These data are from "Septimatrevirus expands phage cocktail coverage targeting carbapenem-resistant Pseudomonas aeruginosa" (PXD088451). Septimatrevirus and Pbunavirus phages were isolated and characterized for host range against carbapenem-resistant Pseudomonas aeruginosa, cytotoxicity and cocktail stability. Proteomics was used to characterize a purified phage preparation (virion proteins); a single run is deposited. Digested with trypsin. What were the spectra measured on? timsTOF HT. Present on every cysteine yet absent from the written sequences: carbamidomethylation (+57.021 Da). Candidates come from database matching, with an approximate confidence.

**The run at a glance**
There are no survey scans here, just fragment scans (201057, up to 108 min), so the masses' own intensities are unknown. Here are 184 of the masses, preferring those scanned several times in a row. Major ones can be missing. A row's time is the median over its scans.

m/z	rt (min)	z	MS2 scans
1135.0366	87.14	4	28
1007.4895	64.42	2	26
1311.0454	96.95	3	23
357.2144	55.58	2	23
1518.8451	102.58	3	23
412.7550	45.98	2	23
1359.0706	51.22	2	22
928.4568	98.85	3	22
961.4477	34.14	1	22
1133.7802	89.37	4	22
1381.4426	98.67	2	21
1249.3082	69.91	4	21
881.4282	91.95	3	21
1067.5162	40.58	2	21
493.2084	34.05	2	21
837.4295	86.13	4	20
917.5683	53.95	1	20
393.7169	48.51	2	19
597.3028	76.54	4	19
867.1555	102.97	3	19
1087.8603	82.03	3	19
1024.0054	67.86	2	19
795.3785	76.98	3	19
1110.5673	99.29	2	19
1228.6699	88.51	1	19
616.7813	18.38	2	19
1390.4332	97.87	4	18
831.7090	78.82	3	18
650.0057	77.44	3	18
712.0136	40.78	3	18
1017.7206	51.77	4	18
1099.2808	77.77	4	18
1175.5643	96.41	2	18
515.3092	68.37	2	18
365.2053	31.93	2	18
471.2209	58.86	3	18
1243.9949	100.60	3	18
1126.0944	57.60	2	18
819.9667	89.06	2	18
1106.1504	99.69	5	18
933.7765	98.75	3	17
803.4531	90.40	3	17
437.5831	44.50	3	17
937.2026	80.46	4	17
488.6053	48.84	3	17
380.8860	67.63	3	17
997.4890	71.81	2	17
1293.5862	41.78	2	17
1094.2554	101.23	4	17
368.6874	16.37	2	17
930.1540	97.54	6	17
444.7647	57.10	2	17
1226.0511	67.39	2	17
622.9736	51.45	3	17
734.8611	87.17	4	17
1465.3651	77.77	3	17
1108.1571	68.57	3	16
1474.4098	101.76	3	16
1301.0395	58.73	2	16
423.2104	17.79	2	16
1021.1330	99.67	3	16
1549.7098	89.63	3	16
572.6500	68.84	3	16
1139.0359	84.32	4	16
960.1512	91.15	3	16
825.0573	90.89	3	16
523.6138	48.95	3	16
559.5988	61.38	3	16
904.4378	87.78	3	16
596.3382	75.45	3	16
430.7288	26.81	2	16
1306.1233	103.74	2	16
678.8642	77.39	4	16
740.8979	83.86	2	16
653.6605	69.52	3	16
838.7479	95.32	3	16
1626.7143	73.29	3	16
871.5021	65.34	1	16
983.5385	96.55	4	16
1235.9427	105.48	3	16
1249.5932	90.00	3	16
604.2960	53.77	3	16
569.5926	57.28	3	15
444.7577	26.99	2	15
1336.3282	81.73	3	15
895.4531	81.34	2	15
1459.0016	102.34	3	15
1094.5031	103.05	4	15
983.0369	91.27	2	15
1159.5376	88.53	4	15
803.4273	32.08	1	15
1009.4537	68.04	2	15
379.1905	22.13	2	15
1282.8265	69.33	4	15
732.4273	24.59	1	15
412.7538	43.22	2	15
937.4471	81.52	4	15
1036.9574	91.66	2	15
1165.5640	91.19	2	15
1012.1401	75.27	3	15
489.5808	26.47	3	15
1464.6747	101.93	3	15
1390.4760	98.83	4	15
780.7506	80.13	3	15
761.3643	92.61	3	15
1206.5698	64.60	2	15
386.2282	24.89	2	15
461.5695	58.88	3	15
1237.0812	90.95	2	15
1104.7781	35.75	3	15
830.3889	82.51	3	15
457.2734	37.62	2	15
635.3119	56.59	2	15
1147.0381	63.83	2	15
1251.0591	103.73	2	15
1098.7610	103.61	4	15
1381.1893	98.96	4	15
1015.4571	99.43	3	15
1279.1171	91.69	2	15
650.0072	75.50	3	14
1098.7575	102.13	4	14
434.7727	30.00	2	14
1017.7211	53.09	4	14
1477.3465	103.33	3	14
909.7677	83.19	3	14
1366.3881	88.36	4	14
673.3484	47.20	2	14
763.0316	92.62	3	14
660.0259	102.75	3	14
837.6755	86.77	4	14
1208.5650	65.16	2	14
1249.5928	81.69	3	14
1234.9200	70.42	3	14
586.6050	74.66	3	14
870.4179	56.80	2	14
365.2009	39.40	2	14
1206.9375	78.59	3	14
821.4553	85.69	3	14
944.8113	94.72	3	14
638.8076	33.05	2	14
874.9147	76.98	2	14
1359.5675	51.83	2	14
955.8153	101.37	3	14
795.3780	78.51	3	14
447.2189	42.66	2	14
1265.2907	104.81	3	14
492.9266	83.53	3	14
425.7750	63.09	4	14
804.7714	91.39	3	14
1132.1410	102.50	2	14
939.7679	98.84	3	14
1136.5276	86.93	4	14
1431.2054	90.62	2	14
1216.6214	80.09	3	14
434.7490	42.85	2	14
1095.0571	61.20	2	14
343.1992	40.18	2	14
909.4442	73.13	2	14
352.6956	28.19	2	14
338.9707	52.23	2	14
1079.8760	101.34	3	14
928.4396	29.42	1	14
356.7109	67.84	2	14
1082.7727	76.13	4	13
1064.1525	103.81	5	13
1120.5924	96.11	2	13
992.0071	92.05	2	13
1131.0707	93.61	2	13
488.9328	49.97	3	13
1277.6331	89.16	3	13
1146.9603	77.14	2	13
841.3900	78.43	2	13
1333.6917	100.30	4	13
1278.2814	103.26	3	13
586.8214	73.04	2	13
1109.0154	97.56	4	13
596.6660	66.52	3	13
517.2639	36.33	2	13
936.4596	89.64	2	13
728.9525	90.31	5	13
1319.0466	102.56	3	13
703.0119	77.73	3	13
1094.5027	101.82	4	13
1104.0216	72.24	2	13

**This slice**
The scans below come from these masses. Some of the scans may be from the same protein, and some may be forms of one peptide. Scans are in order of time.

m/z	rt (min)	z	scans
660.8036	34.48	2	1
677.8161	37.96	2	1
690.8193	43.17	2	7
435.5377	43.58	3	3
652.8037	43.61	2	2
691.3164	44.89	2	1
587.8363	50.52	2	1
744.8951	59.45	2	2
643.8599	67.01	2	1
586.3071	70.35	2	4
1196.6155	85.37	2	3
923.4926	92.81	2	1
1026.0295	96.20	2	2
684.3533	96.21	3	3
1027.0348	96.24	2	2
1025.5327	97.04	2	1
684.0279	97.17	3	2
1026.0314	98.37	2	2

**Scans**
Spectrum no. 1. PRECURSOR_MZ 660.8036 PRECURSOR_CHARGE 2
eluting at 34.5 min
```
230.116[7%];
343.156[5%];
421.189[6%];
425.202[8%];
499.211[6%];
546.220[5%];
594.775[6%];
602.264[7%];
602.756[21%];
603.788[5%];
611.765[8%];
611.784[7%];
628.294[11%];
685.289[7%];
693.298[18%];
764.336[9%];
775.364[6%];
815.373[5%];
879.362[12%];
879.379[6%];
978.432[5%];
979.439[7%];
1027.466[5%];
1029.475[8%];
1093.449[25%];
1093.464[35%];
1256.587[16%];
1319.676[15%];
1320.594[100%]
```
Proposed peptide: VQDVDAFHDM[Oxidation]K
Estimated probability: 99%
Ion assignments: 343.156 b3, 425.202 b4-NH3, 602.264 y10-H2O^2, 602.756 y10-NH3^2, 628.294 b6, 693.298 y5, 764.336 y6, 775.364 b7, 879.362 y7, 978.432 y8, 1027.466 b9, 1093.464 y9

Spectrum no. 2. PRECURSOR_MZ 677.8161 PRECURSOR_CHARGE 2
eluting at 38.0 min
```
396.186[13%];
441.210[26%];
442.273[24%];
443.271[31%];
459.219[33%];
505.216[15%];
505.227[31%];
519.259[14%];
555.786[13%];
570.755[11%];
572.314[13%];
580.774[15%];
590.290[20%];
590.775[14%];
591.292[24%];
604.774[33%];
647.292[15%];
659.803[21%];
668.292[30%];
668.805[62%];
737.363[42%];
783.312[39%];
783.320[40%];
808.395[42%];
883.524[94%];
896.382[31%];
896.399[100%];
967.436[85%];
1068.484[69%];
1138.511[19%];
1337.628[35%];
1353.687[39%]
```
Proposed peptide: GASATALDYDDQK
Estimated probability: 99%
Ion assignments: 441.210 b6-H2O, 459.219 b6, 505.227 y4, 604.774 y11-H2O^2, 668.292 y5, 668.805 precursor-H2O^2, 783.312 y6, 896.399 y7, 967.436 y8, 1068.484 y9

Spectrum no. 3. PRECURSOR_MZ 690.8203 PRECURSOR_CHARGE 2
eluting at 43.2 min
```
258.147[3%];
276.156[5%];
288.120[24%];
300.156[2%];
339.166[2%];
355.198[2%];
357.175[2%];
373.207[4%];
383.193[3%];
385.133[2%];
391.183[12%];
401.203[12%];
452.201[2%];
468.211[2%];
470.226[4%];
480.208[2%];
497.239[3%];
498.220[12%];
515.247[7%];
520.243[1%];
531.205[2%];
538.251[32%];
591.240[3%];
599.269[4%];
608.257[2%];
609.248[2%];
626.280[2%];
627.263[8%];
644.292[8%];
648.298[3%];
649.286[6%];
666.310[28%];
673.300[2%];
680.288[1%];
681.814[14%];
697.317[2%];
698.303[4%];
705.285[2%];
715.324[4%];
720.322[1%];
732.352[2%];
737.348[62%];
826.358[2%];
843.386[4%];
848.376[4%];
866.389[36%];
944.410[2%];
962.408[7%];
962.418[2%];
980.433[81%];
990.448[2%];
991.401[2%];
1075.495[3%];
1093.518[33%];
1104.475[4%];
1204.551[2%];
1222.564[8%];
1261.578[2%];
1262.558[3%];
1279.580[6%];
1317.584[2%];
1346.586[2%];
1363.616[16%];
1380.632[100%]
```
Proposed peptide: TGELNEAQFDEK
Estimated probability: 99%
Ion assignments: 258.147 y2-H2O, 276.156 y2, 288.120 b3, 300.156 internal-GEL, 339.166 internal-ELN-H2O, 357.175 internal-ELN, 373.207 a4, 383.193 b4-H2O, 391.183 y3, 401.203 b4, 497.239 b5-H2O, 498.220 b5-NH3, 515.247 b5, 520.243 y4-H2O, 538.251 y4, 626.280 b6-H2O, 627.263 b6-NH3, 644.292 b6, 648.298 y5-H2O, 649.286 y5-NH3, 666.310 y5, 681.814 precursor-H2O^2, 697.317 b7-H2O, 698.303 b7-NH3, 715.324 b7, 720.322 y6-NH3, 737.348 y6, 826.358 b8-NH3, 843.386 b8, 848.376 y7-H2O, 866.389 y7, 962.418 y8-H2O, 980.433 y8, 990.448 b9, 1093.518 y9, 1204.551 y10-H2O, 1222.564 y10, 1261.578 y11-H2O, 1262.558 y11-NH3, 1279.580 y11, 1380.632 precursor

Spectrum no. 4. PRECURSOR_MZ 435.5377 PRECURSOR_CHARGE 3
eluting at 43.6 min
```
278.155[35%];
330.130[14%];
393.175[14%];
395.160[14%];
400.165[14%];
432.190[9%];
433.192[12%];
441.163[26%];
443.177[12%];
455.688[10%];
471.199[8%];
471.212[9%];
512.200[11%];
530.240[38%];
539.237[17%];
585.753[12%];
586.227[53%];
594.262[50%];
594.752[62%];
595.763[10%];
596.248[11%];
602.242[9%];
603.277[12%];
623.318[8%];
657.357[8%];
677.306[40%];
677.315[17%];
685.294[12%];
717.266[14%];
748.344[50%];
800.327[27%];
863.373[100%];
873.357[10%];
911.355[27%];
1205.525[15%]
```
Compared with scan 1, this peptide measures about 16.00 Da lighter. Moved by the same mass: scan 1's y5 to 677.306, y6 to 748.344, y7 to 863.373.
Proposed peptide: VQDVDAFHDMK
Estimated probability: 99%
Ion assignments: 278.155 y2, 330.130 internal-DVD, 393.175 y3, 400.165 internal-FHD, 432.190 y7^2, 471.199 internal-DAFH, 530.240 y4, 539.237 y9^2, 594.262 y10-H2O^2, 594.752 y10-NH3^2, 677.306 y5, 748.344 y6, 863.373 y7, 1205.525 y10

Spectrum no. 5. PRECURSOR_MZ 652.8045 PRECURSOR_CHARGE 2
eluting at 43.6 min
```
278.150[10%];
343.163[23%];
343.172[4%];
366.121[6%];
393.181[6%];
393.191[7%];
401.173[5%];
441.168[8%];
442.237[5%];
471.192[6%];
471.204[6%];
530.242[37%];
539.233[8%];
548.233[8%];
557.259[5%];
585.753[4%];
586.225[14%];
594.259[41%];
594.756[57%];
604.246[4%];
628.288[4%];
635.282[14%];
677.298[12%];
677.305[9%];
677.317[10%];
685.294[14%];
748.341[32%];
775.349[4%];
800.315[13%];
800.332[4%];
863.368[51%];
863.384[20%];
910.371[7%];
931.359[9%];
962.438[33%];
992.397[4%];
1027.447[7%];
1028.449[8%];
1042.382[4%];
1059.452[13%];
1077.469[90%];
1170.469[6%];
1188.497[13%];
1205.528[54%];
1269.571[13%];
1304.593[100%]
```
The same neutral mass as scan 4, at another charge and at about the same time. The peaks in common include scan 4's y2, y3, y4, y5, y6, y7, y9^2 and y10.
Proposed peptide: VQDVDAFHDMK
Estimated probability: 99%
Ion assignments: 278.150 y2, 343.163 b3, 393.181 y3, 442.237 b4, 530.242 y4, 539.233 y9^2, 557.259 b5, 594.259 y10-H2O^2, 594.756 y10-NH3^2, 628.288 b6, 677.305 y5, 748.341 y6, 775.349 b7, 863.368 y7, 962.438 y8, 1027.447 b9, 1028.449 b9 isotope, 1059.452 y9-H2O, 1077.469 y9, 1188.497 y10-NH3, 1205.528 y10, 1304.593 precursor

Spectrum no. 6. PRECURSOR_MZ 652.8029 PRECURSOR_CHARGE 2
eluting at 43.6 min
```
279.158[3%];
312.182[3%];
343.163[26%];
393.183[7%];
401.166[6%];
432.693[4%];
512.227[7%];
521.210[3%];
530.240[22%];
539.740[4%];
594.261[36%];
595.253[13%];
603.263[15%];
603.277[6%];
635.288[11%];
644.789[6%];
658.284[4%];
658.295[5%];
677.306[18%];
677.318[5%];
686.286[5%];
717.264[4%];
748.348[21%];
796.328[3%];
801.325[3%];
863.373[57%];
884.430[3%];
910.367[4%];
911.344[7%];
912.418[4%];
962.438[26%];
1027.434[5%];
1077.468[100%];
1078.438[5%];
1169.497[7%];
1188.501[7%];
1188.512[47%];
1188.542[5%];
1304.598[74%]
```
The same neutral mass as scan 4, in a different charge state and at about the same time. The peaks in common include scan 4's y3, y4, y5, y6 and y7.
Proposed peptide: VQDVDAFHDMK
Estimated probability: 99%
Ion assignments: 343.163 b3, 393.183 y3, 401.166 internal-DVDA, 512.227 y4-H2O, 530.240 y4, 594.261 y10-H2O^2, 603.263 y10^2, 677.306 y5, 748.348 y6, 863.373 y7, 884.430 a8, 912.418 b8, 962.438 y8, 1027.434 b9, 1077.468 y9, 1188.501 y10-NH3, 1304.598 precursor

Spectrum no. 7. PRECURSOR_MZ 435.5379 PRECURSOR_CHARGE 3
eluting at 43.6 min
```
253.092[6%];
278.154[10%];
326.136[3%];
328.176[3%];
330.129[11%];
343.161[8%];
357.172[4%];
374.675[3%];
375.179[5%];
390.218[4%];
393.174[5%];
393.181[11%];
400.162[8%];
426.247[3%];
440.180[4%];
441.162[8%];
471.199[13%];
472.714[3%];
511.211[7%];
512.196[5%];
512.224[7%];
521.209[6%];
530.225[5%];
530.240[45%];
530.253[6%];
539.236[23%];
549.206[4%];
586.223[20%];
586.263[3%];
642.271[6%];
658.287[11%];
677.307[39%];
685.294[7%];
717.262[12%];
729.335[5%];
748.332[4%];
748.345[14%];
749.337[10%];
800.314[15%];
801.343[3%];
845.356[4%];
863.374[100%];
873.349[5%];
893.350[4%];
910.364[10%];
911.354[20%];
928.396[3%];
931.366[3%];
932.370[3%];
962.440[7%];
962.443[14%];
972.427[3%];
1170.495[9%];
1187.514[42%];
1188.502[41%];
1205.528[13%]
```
Same precursor as scan 4 and at about the same time. The peaks in common include scan 4's y2, y3, y4, y5, y6, y7, y9^2 and y10.
Proposed peptide: VQDVDAFHDMK
Estimated probability: 99%
Ion assignments: 253.092 internal-HD, 278.154 y2, 326.136 b3-NH3, 330.129 internal-DVD, 343.161 b3, 374.675 y6^2, 393.181 y3, 400.162 internal-FHD, 471.199 internal-DAFH, 472.714 y8-H2O^2, 512.224 y4-H2O, 530.225 y9-H2O^2, 530.240 y4, 539.236 y9^2, 677.307 y5, 748.345 y6, 845.356 y7-H2O, 863.374 y7, 962.440 y8, 1187.514 y10-H2O, 1188.502 y10-NH3, 1205.528 y10

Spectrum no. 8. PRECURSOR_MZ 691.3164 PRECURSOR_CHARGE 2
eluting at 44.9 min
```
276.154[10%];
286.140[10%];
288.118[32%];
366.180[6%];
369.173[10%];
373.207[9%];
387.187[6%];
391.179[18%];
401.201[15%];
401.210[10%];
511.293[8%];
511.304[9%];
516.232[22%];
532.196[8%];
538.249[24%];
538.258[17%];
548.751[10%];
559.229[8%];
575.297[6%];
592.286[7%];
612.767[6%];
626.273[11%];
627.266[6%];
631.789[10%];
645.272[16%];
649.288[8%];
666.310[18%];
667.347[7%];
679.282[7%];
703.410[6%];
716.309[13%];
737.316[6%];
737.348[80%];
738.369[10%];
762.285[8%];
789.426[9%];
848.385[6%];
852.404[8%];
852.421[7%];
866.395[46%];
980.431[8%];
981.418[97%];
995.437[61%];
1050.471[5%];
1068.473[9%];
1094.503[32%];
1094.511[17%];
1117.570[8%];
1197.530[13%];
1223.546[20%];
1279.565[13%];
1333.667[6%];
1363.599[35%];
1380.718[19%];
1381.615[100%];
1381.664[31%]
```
Against scan 3, this peptide measures about 0.99 Da heavier. Shared peaks include scan 3's b3, b4, y2, y3, y4, y5, y6 and y7. Shifted by that mass: that scan's b5 to 516.232, b6 to 645.272, b7 to 716.309, y8 to 981.418, y9 to 1094.503.
Proposed peptide: TGELN[Deamidated]EAQFDEK
Estimated probability: 99%
Ion assignments: 276.154 y2, 288.118 b3, 369.173 y6^2, 373.207 a4, 391.179 y3, 401.201 b4, 516.232 b5, 538.249 y4, 627.266 b6-H2O, 631.789 y11-H2O^2, 645.272 b6, 649.288 y5-NH3, 666.310 y5, 716.309 b7, 737.348 y6, 848.385 y7-H2O, 866.395 y7, 981.418 y8, 1094.503 y9, 1223.546 y10, 1381.615 precursor

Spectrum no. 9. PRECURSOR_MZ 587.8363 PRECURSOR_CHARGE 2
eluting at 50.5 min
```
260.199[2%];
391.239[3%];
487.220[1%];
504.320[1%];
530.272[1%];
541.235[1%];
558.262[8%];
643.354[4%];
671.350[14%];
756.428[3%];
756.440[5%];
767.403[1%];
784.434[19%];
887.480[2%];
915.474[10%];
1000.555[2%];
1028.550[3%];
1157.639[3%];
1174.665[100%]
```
Proposed peptide: RSENAIIMLK
Estimated probability: 98%
Ion assignments: 260.199 y2, 391.239 y3, 487.220 b4, 504.320 y4, 530.272 a5, 541.235 b5-NH3, 558.262 b5, 643.354 a6, 671.350 b6, 756.440 a7, 767.403 b7-NH3, 784.434 b7, 887.480 a8, 915.474 b8, 1000.555 y9-H2O, 1028.550 b9, 1174.665 precursor

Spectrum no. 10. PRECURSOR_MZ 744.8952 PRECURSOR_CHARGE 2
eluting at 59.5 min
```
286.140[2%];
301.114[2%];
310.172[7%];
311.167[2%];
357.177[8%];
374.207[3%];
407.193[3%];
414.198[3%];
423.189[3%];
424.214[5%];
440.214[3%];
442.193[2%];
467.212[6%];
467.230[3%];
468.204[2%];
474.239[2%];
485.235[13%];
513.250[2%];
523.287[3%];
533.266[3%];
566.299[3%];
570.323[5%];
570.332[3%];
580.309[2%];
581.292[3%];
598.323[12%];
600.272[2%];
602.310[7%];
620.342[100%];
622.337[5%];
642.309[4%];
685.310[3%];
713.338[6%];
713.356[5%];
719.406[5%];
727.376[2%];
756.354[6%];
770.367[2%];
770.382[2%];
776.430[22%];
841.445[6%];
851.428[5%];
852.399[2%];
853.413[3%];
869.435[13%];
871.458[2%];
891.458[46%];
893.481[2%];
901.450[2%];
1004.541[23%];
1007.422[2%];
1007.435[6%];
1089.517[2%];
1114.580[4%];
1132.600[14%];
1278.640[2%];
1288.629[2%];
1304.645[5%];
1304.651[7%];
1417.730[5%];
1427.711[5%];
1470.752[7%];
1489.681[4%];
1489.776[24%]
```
Proposed peptide: ALGDQIDGVPVNYK
Estimated probability: 99%
Ion assignments: 286.140 internal-LGD, 301.114 internal-GDQ, 357.177 b4, 407.193 y3-NH3, 414.198 internal-LGDQ, 424.214 y3, 467.230 b5-H2O, 468.204 b5-NH3, 485.235 b5, 523.287 y4, 570.323 a6, 580.309 b6-H2O, 581.292 b6-NH3, 598.323 b6, 620.342 y5, 713.338 b7, 719.406 y6, 770.367 b8, 776.430 y7, 841.445 a9, 851.428 b9-H2O, 869.435 b9, 891.458 y8, 1004.541 y9, 1114.580 y10-H2O, 1132.600 y10, 1304.651 y12, 1417.730 y13

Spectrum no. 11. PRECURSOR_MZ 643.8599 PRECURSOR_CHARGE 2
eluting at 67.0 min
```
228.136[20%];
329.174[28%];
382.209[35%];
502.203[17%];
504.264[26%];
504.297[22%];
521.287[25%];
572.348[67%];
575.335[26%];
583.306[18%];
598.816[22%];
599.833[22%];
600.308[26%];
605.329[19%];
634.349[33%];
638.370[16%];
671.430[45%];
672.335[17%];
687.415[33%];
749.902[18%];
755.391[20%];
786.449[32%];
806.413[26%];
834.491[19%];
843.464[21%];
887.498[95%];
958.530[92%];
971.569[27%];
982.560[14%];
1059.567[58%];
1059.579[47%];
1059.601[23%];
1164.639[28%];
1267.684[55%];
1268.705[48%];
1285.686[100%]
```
Proposed peptide: NLTATDVVNAIR
Estimated probability: 99%
Ion assignments: 228.136 b2, 382.209 b4-H2O, 521.287 y10-H2O^2, 572.348 y5, 671.430 y6, 786.449 y7, 887.498 y8, 958.530 y9, 1059.579 y10

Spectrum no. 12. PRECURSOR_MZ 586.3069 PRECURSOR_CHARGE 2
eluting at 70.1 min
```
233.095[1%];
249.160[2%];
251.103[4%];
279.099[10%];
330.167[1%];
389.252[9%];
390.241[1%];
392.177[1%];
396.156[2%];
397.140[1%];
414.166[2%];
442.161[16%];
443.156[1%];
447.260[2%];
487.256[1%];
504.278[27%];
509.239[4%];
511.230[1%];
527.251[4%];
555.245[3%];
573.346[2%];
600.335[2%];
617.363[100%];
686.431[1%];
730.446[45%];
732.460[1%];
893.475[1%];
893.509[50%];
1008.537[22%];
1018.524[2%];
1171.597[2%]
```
Proposed peptide: YDYILDTLR
Estimated probability: 99%
Ion assignments: 251.103 a2, 279.099 b2, 330.167 internal-LDT, 389.252 y3, 390.241 internal-YIL, 414.166 a3, 442.161 b3, 447.260 y7^2, 487.256 y4-NH3, 504.278 y4, 527.251 a4, 555.245 b4, 600.335 y5-NH3, 617.363 y5, 730.446 y6, 893.509 y7, 1008.537 y8, 1171.597 precursor

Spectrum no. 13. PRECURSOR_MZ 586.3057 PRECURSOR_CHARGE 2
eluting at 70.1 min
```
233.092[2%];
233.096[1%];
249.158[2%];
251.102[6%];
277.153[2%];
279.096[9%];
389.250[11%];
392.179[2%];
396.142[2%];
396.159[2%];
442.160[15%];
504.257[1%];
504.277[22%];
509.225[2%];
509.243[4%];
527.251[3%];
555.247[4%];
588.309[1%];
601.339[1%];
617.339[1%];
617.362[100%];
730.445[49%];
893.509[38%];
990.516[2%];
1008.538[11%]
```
Same precursor as scan 12 and at about the same time. Shared peaks include that scan's b3, b4, y3, y4, y5, y6, y7 and y8.
Proposed peptide: YDYILDTLR
Estimated probability: 99%
Ion assignments: 249.158 internal-YI-CO, 251.102 a2, 277.153 internal-YI, 279.096 b2, 389.250 y3, 392.179 internal-DYI, 442.160 b3, 504.277 y4, 527.251 a4, 555.247 b4, 617.362 y5, 730.445 y6, 893.509 y7, 990.516 y8-H2O, 1008.538 y8

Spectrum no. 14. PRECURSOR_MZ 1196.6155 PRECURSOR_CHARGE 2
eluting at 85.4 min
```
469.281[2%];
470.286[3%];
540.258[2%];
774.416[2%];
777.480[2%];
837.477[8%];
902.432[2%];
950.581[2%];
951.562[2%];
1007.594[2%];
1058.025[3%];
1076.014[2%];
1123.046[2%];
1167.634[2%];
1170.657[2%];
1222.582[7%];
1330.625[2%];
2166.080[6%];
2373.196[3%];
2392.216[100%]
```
Proposed peptide: ILNQPSALLGYPADEQSFIGMK
Estimated probability: 90%
Ion assignments: 469.281 b4, 837.477 b8, 950.581 b9, 1007.594 b10, 1170.657 b11, 1222.582 y11, 2166.080 y20

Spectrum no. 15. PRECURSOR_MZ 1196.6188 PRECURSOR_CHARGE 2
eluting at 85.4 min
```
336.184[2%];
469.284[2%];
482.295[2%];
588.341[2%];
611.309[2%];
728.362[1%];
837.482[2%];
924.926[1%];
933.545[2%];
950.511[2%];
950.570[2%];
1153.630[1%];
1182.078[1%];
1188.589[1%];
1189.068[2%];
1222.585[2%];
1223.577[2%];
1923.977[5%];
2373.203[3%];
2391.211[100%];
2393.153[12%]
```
The same precursor as scan 14 and at about the same time. The peaks in common include scan 14's b4, b8, b9 and y11.
Proposed peptide: ILNQPSALLGYPADEQSFIGMK
Estimated probability: 60%
Could also be: anything else - 40%
Ion assignments: 469.284 b4, 837.482 b8, 933.545 b9-NH3, 950.570 b9, 1153.630 b11-NH3, 1222.585 y11, 1923.977 y18

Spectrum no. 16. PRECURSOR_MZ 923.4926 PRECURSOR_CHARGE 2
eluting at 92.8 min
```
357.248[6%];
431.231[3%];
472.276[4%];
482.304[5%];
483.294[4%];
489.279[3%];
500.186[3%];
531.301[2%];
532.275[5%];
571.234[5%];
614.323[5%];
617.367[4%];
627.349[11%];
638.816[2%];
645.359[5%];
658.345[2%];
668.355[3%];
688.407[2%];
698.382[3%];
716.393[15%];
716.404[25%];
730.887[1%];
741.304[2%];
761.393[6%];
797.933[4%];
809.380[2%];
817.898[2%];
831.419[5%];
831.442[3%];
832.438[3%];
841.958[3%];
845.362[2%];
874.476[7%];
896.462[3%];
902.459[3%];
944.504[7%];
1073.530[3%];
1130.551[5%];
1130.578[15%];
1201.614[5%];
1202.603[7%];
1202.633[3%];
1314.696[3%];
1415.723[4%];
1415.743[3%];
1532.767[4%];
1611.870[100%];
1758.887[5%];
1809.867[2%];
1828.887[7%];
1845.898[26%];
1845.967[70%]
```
Proposed peptide: YAPVTIAGELDPFDPLK
Estimated probability: 99%
Ion assignments: 357.248 y3, 431.231 b4, 472.276 y4, 532.275 b5, 617.367 a6, 627.349 b6-H2O, 645.359 b6, 698.382 b7-H2O, 716.393 b7, 797.933 y15-NH3^2, 831.419 y7, 841.958 y16^2, 902.459 b9, 944.504 y8, 1073.530 y9, 1130.578 b11, 1201.614 y11, 1314.696 y12, 1415.743 y13, 1611.870 y15, 1845.967 precursor

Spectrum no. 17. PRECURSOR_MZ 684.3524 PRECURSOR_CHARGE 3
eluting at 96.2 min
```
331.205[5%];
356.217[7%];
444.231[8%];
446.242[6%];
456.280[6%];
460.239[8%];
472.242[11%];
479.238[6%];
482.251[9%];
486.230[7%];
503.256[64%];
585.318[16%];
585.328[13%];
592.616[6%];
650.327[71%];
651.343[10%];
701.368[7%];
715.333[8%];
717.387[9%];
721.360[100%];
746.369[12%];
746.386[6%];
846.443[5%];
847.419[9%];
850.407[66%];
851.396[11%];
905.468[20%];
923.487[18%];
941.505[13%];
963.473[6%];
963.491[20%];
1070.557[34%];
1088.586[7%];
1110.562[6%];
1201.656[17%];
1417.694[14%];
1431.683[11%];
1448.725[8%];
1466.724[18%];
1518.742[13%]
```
Proposed peptide: ELIGATPASTFLEAFGN[Deamidated]GVR
Estimated probability: 98%
Ion assignments: 331.205 y3, 356.217 b3, 446.242 y4, 482.251 y9^2, 486.230 y5-NH3, 503.256 y5, 585.328 b6, 650.327 y6, 721.360 y7, 850.407 y8, 923.487 b10-H2O, 941.505 b10, 963.491 y9, 1070.557 b11-H2O, 1110.562 y10, 1201.656 b12, 1448.725 y14-H2O, 1466.724 y14

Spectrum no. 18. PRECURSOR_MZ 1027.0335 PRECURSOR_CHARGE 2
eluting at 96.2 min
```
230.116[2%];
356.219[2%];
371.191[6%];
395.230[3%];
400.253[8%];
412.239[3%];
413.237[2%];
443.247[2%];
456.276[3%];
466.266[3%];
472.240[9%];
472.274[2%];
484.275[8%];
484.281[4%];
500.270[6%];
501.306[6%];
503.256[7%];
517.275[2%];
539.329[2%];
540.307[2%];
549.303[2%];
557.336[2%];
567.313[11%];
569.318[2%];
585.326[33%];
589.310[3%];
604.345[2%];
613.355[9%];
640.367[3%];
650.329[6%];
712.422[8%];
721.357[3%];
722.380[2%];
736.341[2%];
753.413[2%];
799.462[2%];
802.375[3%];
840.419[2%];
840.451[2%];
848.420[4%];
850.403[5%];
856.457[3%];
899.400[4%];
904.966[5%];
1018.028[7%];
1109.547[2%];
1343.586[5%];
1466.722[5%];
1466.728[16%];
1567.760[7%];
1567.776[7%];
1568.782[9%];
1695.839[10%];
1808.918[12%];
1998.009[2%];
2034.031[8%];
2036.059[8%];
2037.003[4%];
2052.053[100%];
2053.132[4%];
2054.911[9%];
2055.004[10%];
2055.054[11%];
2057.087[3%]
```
Proposed peptide: ELIGATPASTFLEAFGN[Deamidated]GVR as its M+2 isotope
Estimated probability: 50%
Could also be: anything else - 50%
Ion assignments: 356.219 b3, 395.230 b4-H2O, 413.237 b4, 466.266 b5-H2O, 484.275 b5, 503.256 y5, 567.313 b6-H2O, 585.326 b6, 650.329 y6, 721.357 y7, 753.413 b8, 840.451 b9, 848.420 y17^2, 850.403 y8, 904.966 y18^2, 1466.728 y14, 1567.776 y15, 1568.782 y15 isotope, 1695.839 y17, 1808.918 y18

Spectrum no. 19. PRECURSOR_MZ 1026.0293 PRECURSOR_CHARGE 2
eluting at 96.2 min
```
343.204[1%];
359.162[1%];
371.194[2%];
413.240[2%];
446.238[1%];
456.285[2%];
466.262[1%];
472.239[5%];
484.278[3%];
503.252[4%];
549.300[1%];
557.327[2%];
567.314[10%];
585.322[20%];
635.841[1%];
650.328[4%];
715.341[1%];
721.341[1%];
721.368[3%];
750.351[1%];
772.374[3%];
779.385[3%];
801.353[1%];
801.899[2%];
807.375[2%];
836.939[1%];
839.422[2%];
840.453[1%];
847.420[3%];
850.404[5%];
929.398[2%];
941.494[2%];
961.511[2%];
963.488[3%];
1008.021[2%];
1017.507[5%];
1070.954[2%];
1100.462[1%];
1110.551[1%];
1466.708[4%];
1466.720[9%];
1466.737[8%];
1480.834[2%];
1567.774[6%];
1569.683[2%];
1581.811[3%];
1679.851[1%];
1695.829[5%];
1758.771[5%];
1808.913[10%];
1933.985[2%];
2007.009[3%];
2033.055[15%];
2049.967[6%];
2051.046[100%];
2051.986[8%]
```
The same neutral mass as scan 17, at another charge and at about the same time. Shared peaks include that scan's y4, y5, y6, y7, y8, y9, y10 and y14.
Proposed peptide: ELIGATPASTFLEAFGN[Deamidated]GVR
Estimated probability: 95%
Ion assignments: 413.240 b4, 446.238 y4, 456.285 a5, 466.262 b5-H2O, 484.278 b5, 503.252 y5, 557.327 a6, 567.314 b6-H2O, 585.322 b6, 650.328 y6, 721.368 y7, 839.422 y17-H2O^2, 840.453 b9, 850.404 y8, 941.494 b10, 961.511 y19^2, 963.488 y9, 1017.507 precursor-NH3^2, 1110.551 y10, 1466.720 y14, 1567.774 y15, 1695.829 y17, 1808.913 y18, 2051.046 precursor

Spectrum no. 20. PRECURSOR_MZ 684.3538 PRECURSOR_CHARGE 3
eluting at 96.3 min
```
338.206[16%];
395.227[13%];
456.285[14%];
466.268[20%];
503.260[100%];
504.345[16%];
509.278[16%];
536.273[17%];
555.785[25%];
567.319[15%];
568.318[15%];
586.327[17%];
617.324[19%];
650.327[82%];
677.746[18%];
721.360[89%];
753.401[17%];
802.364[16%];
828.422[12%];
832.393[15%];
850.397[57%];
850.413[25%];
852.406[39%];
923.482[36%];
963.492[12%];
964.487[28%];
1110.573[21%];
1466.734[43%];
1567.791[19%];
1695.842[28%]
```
Same precursor as scan 17 and at about the same time. Shared peaks include scan 17's y5, y6, y7, y8, y9, y10 and y14.
Proposed peptide: ELIGATPASTFLEAFGN[Deamidated]GVR
Estimated probability: 95%
Ion assignments: 338.206 b3-H2O, 395.227 b4-H2O, 466.268 b5-H2O, 503.260 y5, 555.785 y10^2, 567.319 b6-H2O, 650.327 y6, 721.360 y7, 832.393 y8-H2O, 850.413 y8, 923.482 b10-H2O, 963.492 y9, 1110.573 y10, 1466.734 y14, 1567.791 y15, 1695.842 y17

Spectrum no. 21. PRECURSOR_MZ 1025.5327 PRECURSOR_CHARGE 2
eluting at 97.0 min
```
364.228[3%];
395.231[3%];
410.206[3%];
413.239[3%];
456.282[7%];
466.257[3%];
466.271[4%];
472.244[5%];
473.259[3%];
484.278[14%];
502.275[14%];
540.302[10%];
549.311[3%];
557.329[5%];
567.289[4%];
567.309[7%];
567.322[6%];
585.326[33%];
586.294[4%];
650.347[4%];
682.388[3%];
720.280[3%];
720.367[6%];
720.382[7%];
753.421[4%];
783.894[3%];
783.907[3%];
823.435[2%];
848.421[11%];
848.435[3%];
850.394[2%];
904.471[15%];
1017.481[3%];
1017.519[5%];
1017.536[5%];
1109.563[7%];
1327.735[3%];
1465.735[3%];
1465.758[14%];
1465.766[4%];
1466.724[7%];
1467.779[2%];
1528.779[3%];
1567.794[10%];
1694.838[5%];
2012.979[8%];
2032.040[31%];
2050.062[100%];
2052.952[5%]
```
Compared with scan 17, this peptide measures about 0.98 Da lighter. Shared peaks include that scan's b6. Shifted by that mass: that scan's y5 to 502.275, y7 to 720.382, y10 to 1109.563, y14 to 1465.735.
Proposed peptide: ELIGATPASTFLEAFGNGVR
Estimated probability: 99%
Ion assignments: 395.231 b4-H2O, 413.239 b4, 456.282 a5, 466.271 b5-H2O, 484.278 b5, 502.275 y5, 557.329 a6, 567.309 b6-H2O, 585.326 b6, 682.388 b7, 720.382 y7, 753.421 b8, 783.894 y15^2, 904.471 y18^2, 1109.563 y10, 1465.735 y14, 1694.838 y17, 2050.062 precursor

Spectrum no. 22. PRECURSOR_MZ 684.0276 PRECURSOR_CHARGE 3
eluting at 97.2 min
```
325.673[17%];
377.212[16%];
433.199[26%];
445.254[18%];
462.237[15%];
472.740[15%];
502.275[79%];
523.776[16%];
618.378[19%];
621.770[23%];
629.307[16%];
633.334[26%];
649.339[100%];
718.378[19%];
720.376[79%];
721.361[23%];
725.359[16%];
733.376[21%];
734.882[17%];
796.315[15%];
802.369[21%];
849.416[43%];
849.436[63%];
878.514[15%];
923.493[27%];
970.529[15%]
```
Compared with scan 17, the neutral mass is about 0.97 Da lighter. Shifted by that mass: scan 17's y5 to 502.275, y6 to 649.339, y7 to 720.376, y8 to 849.416.
Proposed peptide: ELIGATPASTFLEAFGNGVR
Estimated probability: 90%
Ion assignments: 445.254 y4, 502.275 y5, 649.339 y6, 720.376 y7, 733.376 y14^2, 849.416 y8, 923.493 b10-H2O

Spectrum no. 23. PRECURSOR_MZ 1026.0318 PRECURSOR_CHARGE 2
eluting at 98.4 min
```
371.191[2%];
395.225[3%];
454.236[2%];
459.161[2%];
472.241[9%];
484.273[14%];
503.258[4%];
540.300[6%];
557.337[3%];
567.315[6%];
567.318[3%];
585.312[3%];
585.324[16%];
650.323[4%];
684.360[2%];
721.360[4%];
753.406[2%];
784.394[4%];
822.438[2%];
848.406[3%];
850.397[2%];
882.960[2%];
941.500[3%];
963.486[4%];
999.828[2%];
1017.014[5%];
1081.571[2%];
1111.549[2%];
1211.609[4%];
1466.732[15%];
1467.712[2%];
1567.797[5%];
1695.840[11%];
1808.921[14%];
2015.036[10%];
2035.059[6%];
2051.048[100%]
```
The same precursor as scan 19, but 2 min later. Shared peaks include scan 19's y6, y7, y8, y9, y14, y15, y17 and y18.
Proposed peptide: ELIGATPASTFLEAFGN[Deamidated]GVR
Estimated probability: 90%
Ion assignments: 395.225 b4-H2O, 484.273 b5, 503.258 y5, 567.315 b6-H2O, 585.324 b6, 650.323 y6, 721.360 y7, 753.406 b8, 784.394 y15^2, 822.438 b9-H2O, 848.406 y17^2, 850.397 y8, 941.500 b10, 963.486 y9, 1017.014 precursor-H2O^2, 1211.609 y11, 1466.732 y14, 1567.797 y15, 1695.840 y17, 1808.921 y18, 2051.048 precursor

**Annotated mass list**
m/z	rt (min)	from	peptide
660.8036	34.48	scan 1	VQDVDAFHDM[Oxidation]K
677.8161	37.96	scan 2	GASATALDYDDQK
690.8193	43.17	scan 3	TGELNEAQFDEK
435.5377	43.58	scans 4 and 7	VQDVDAFHDMK
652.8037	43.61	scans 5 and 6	VQDVDAFHDMK
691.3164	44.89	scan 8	TGELN[Deamidated]EAQFDEK
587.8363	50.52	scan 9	RSENAIIMLK
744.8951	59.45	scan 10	ALGDQIDGVPVNYK
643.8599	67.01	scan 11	NLTATDVVNAIR
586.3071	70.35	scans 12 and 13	YDYILDTLR
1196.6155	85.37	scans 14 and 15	ILNQPSALLGYPADEQSFIGMK
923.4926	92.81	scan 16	YAPVTIAGELDPFDPLK
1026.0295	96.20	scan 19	ELIGATPASTFLEAFGN[Deamidated]GVR
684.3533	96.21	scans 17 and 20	ELIGATPASTFLEAFGN[Deamidated]GVR
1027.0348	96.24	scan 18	ELIGATPASTFLEAFGN[Deamidated]GVR as its M+2 isotope (uncertain)
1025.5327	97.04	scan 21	ELIGATPASTFLEAFGNGVR
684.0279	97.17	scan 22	ELIGATPASTFLEAFGNGVR
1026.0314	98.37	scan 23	ELIGATPASTFLEAFGN[Deamidated]GVR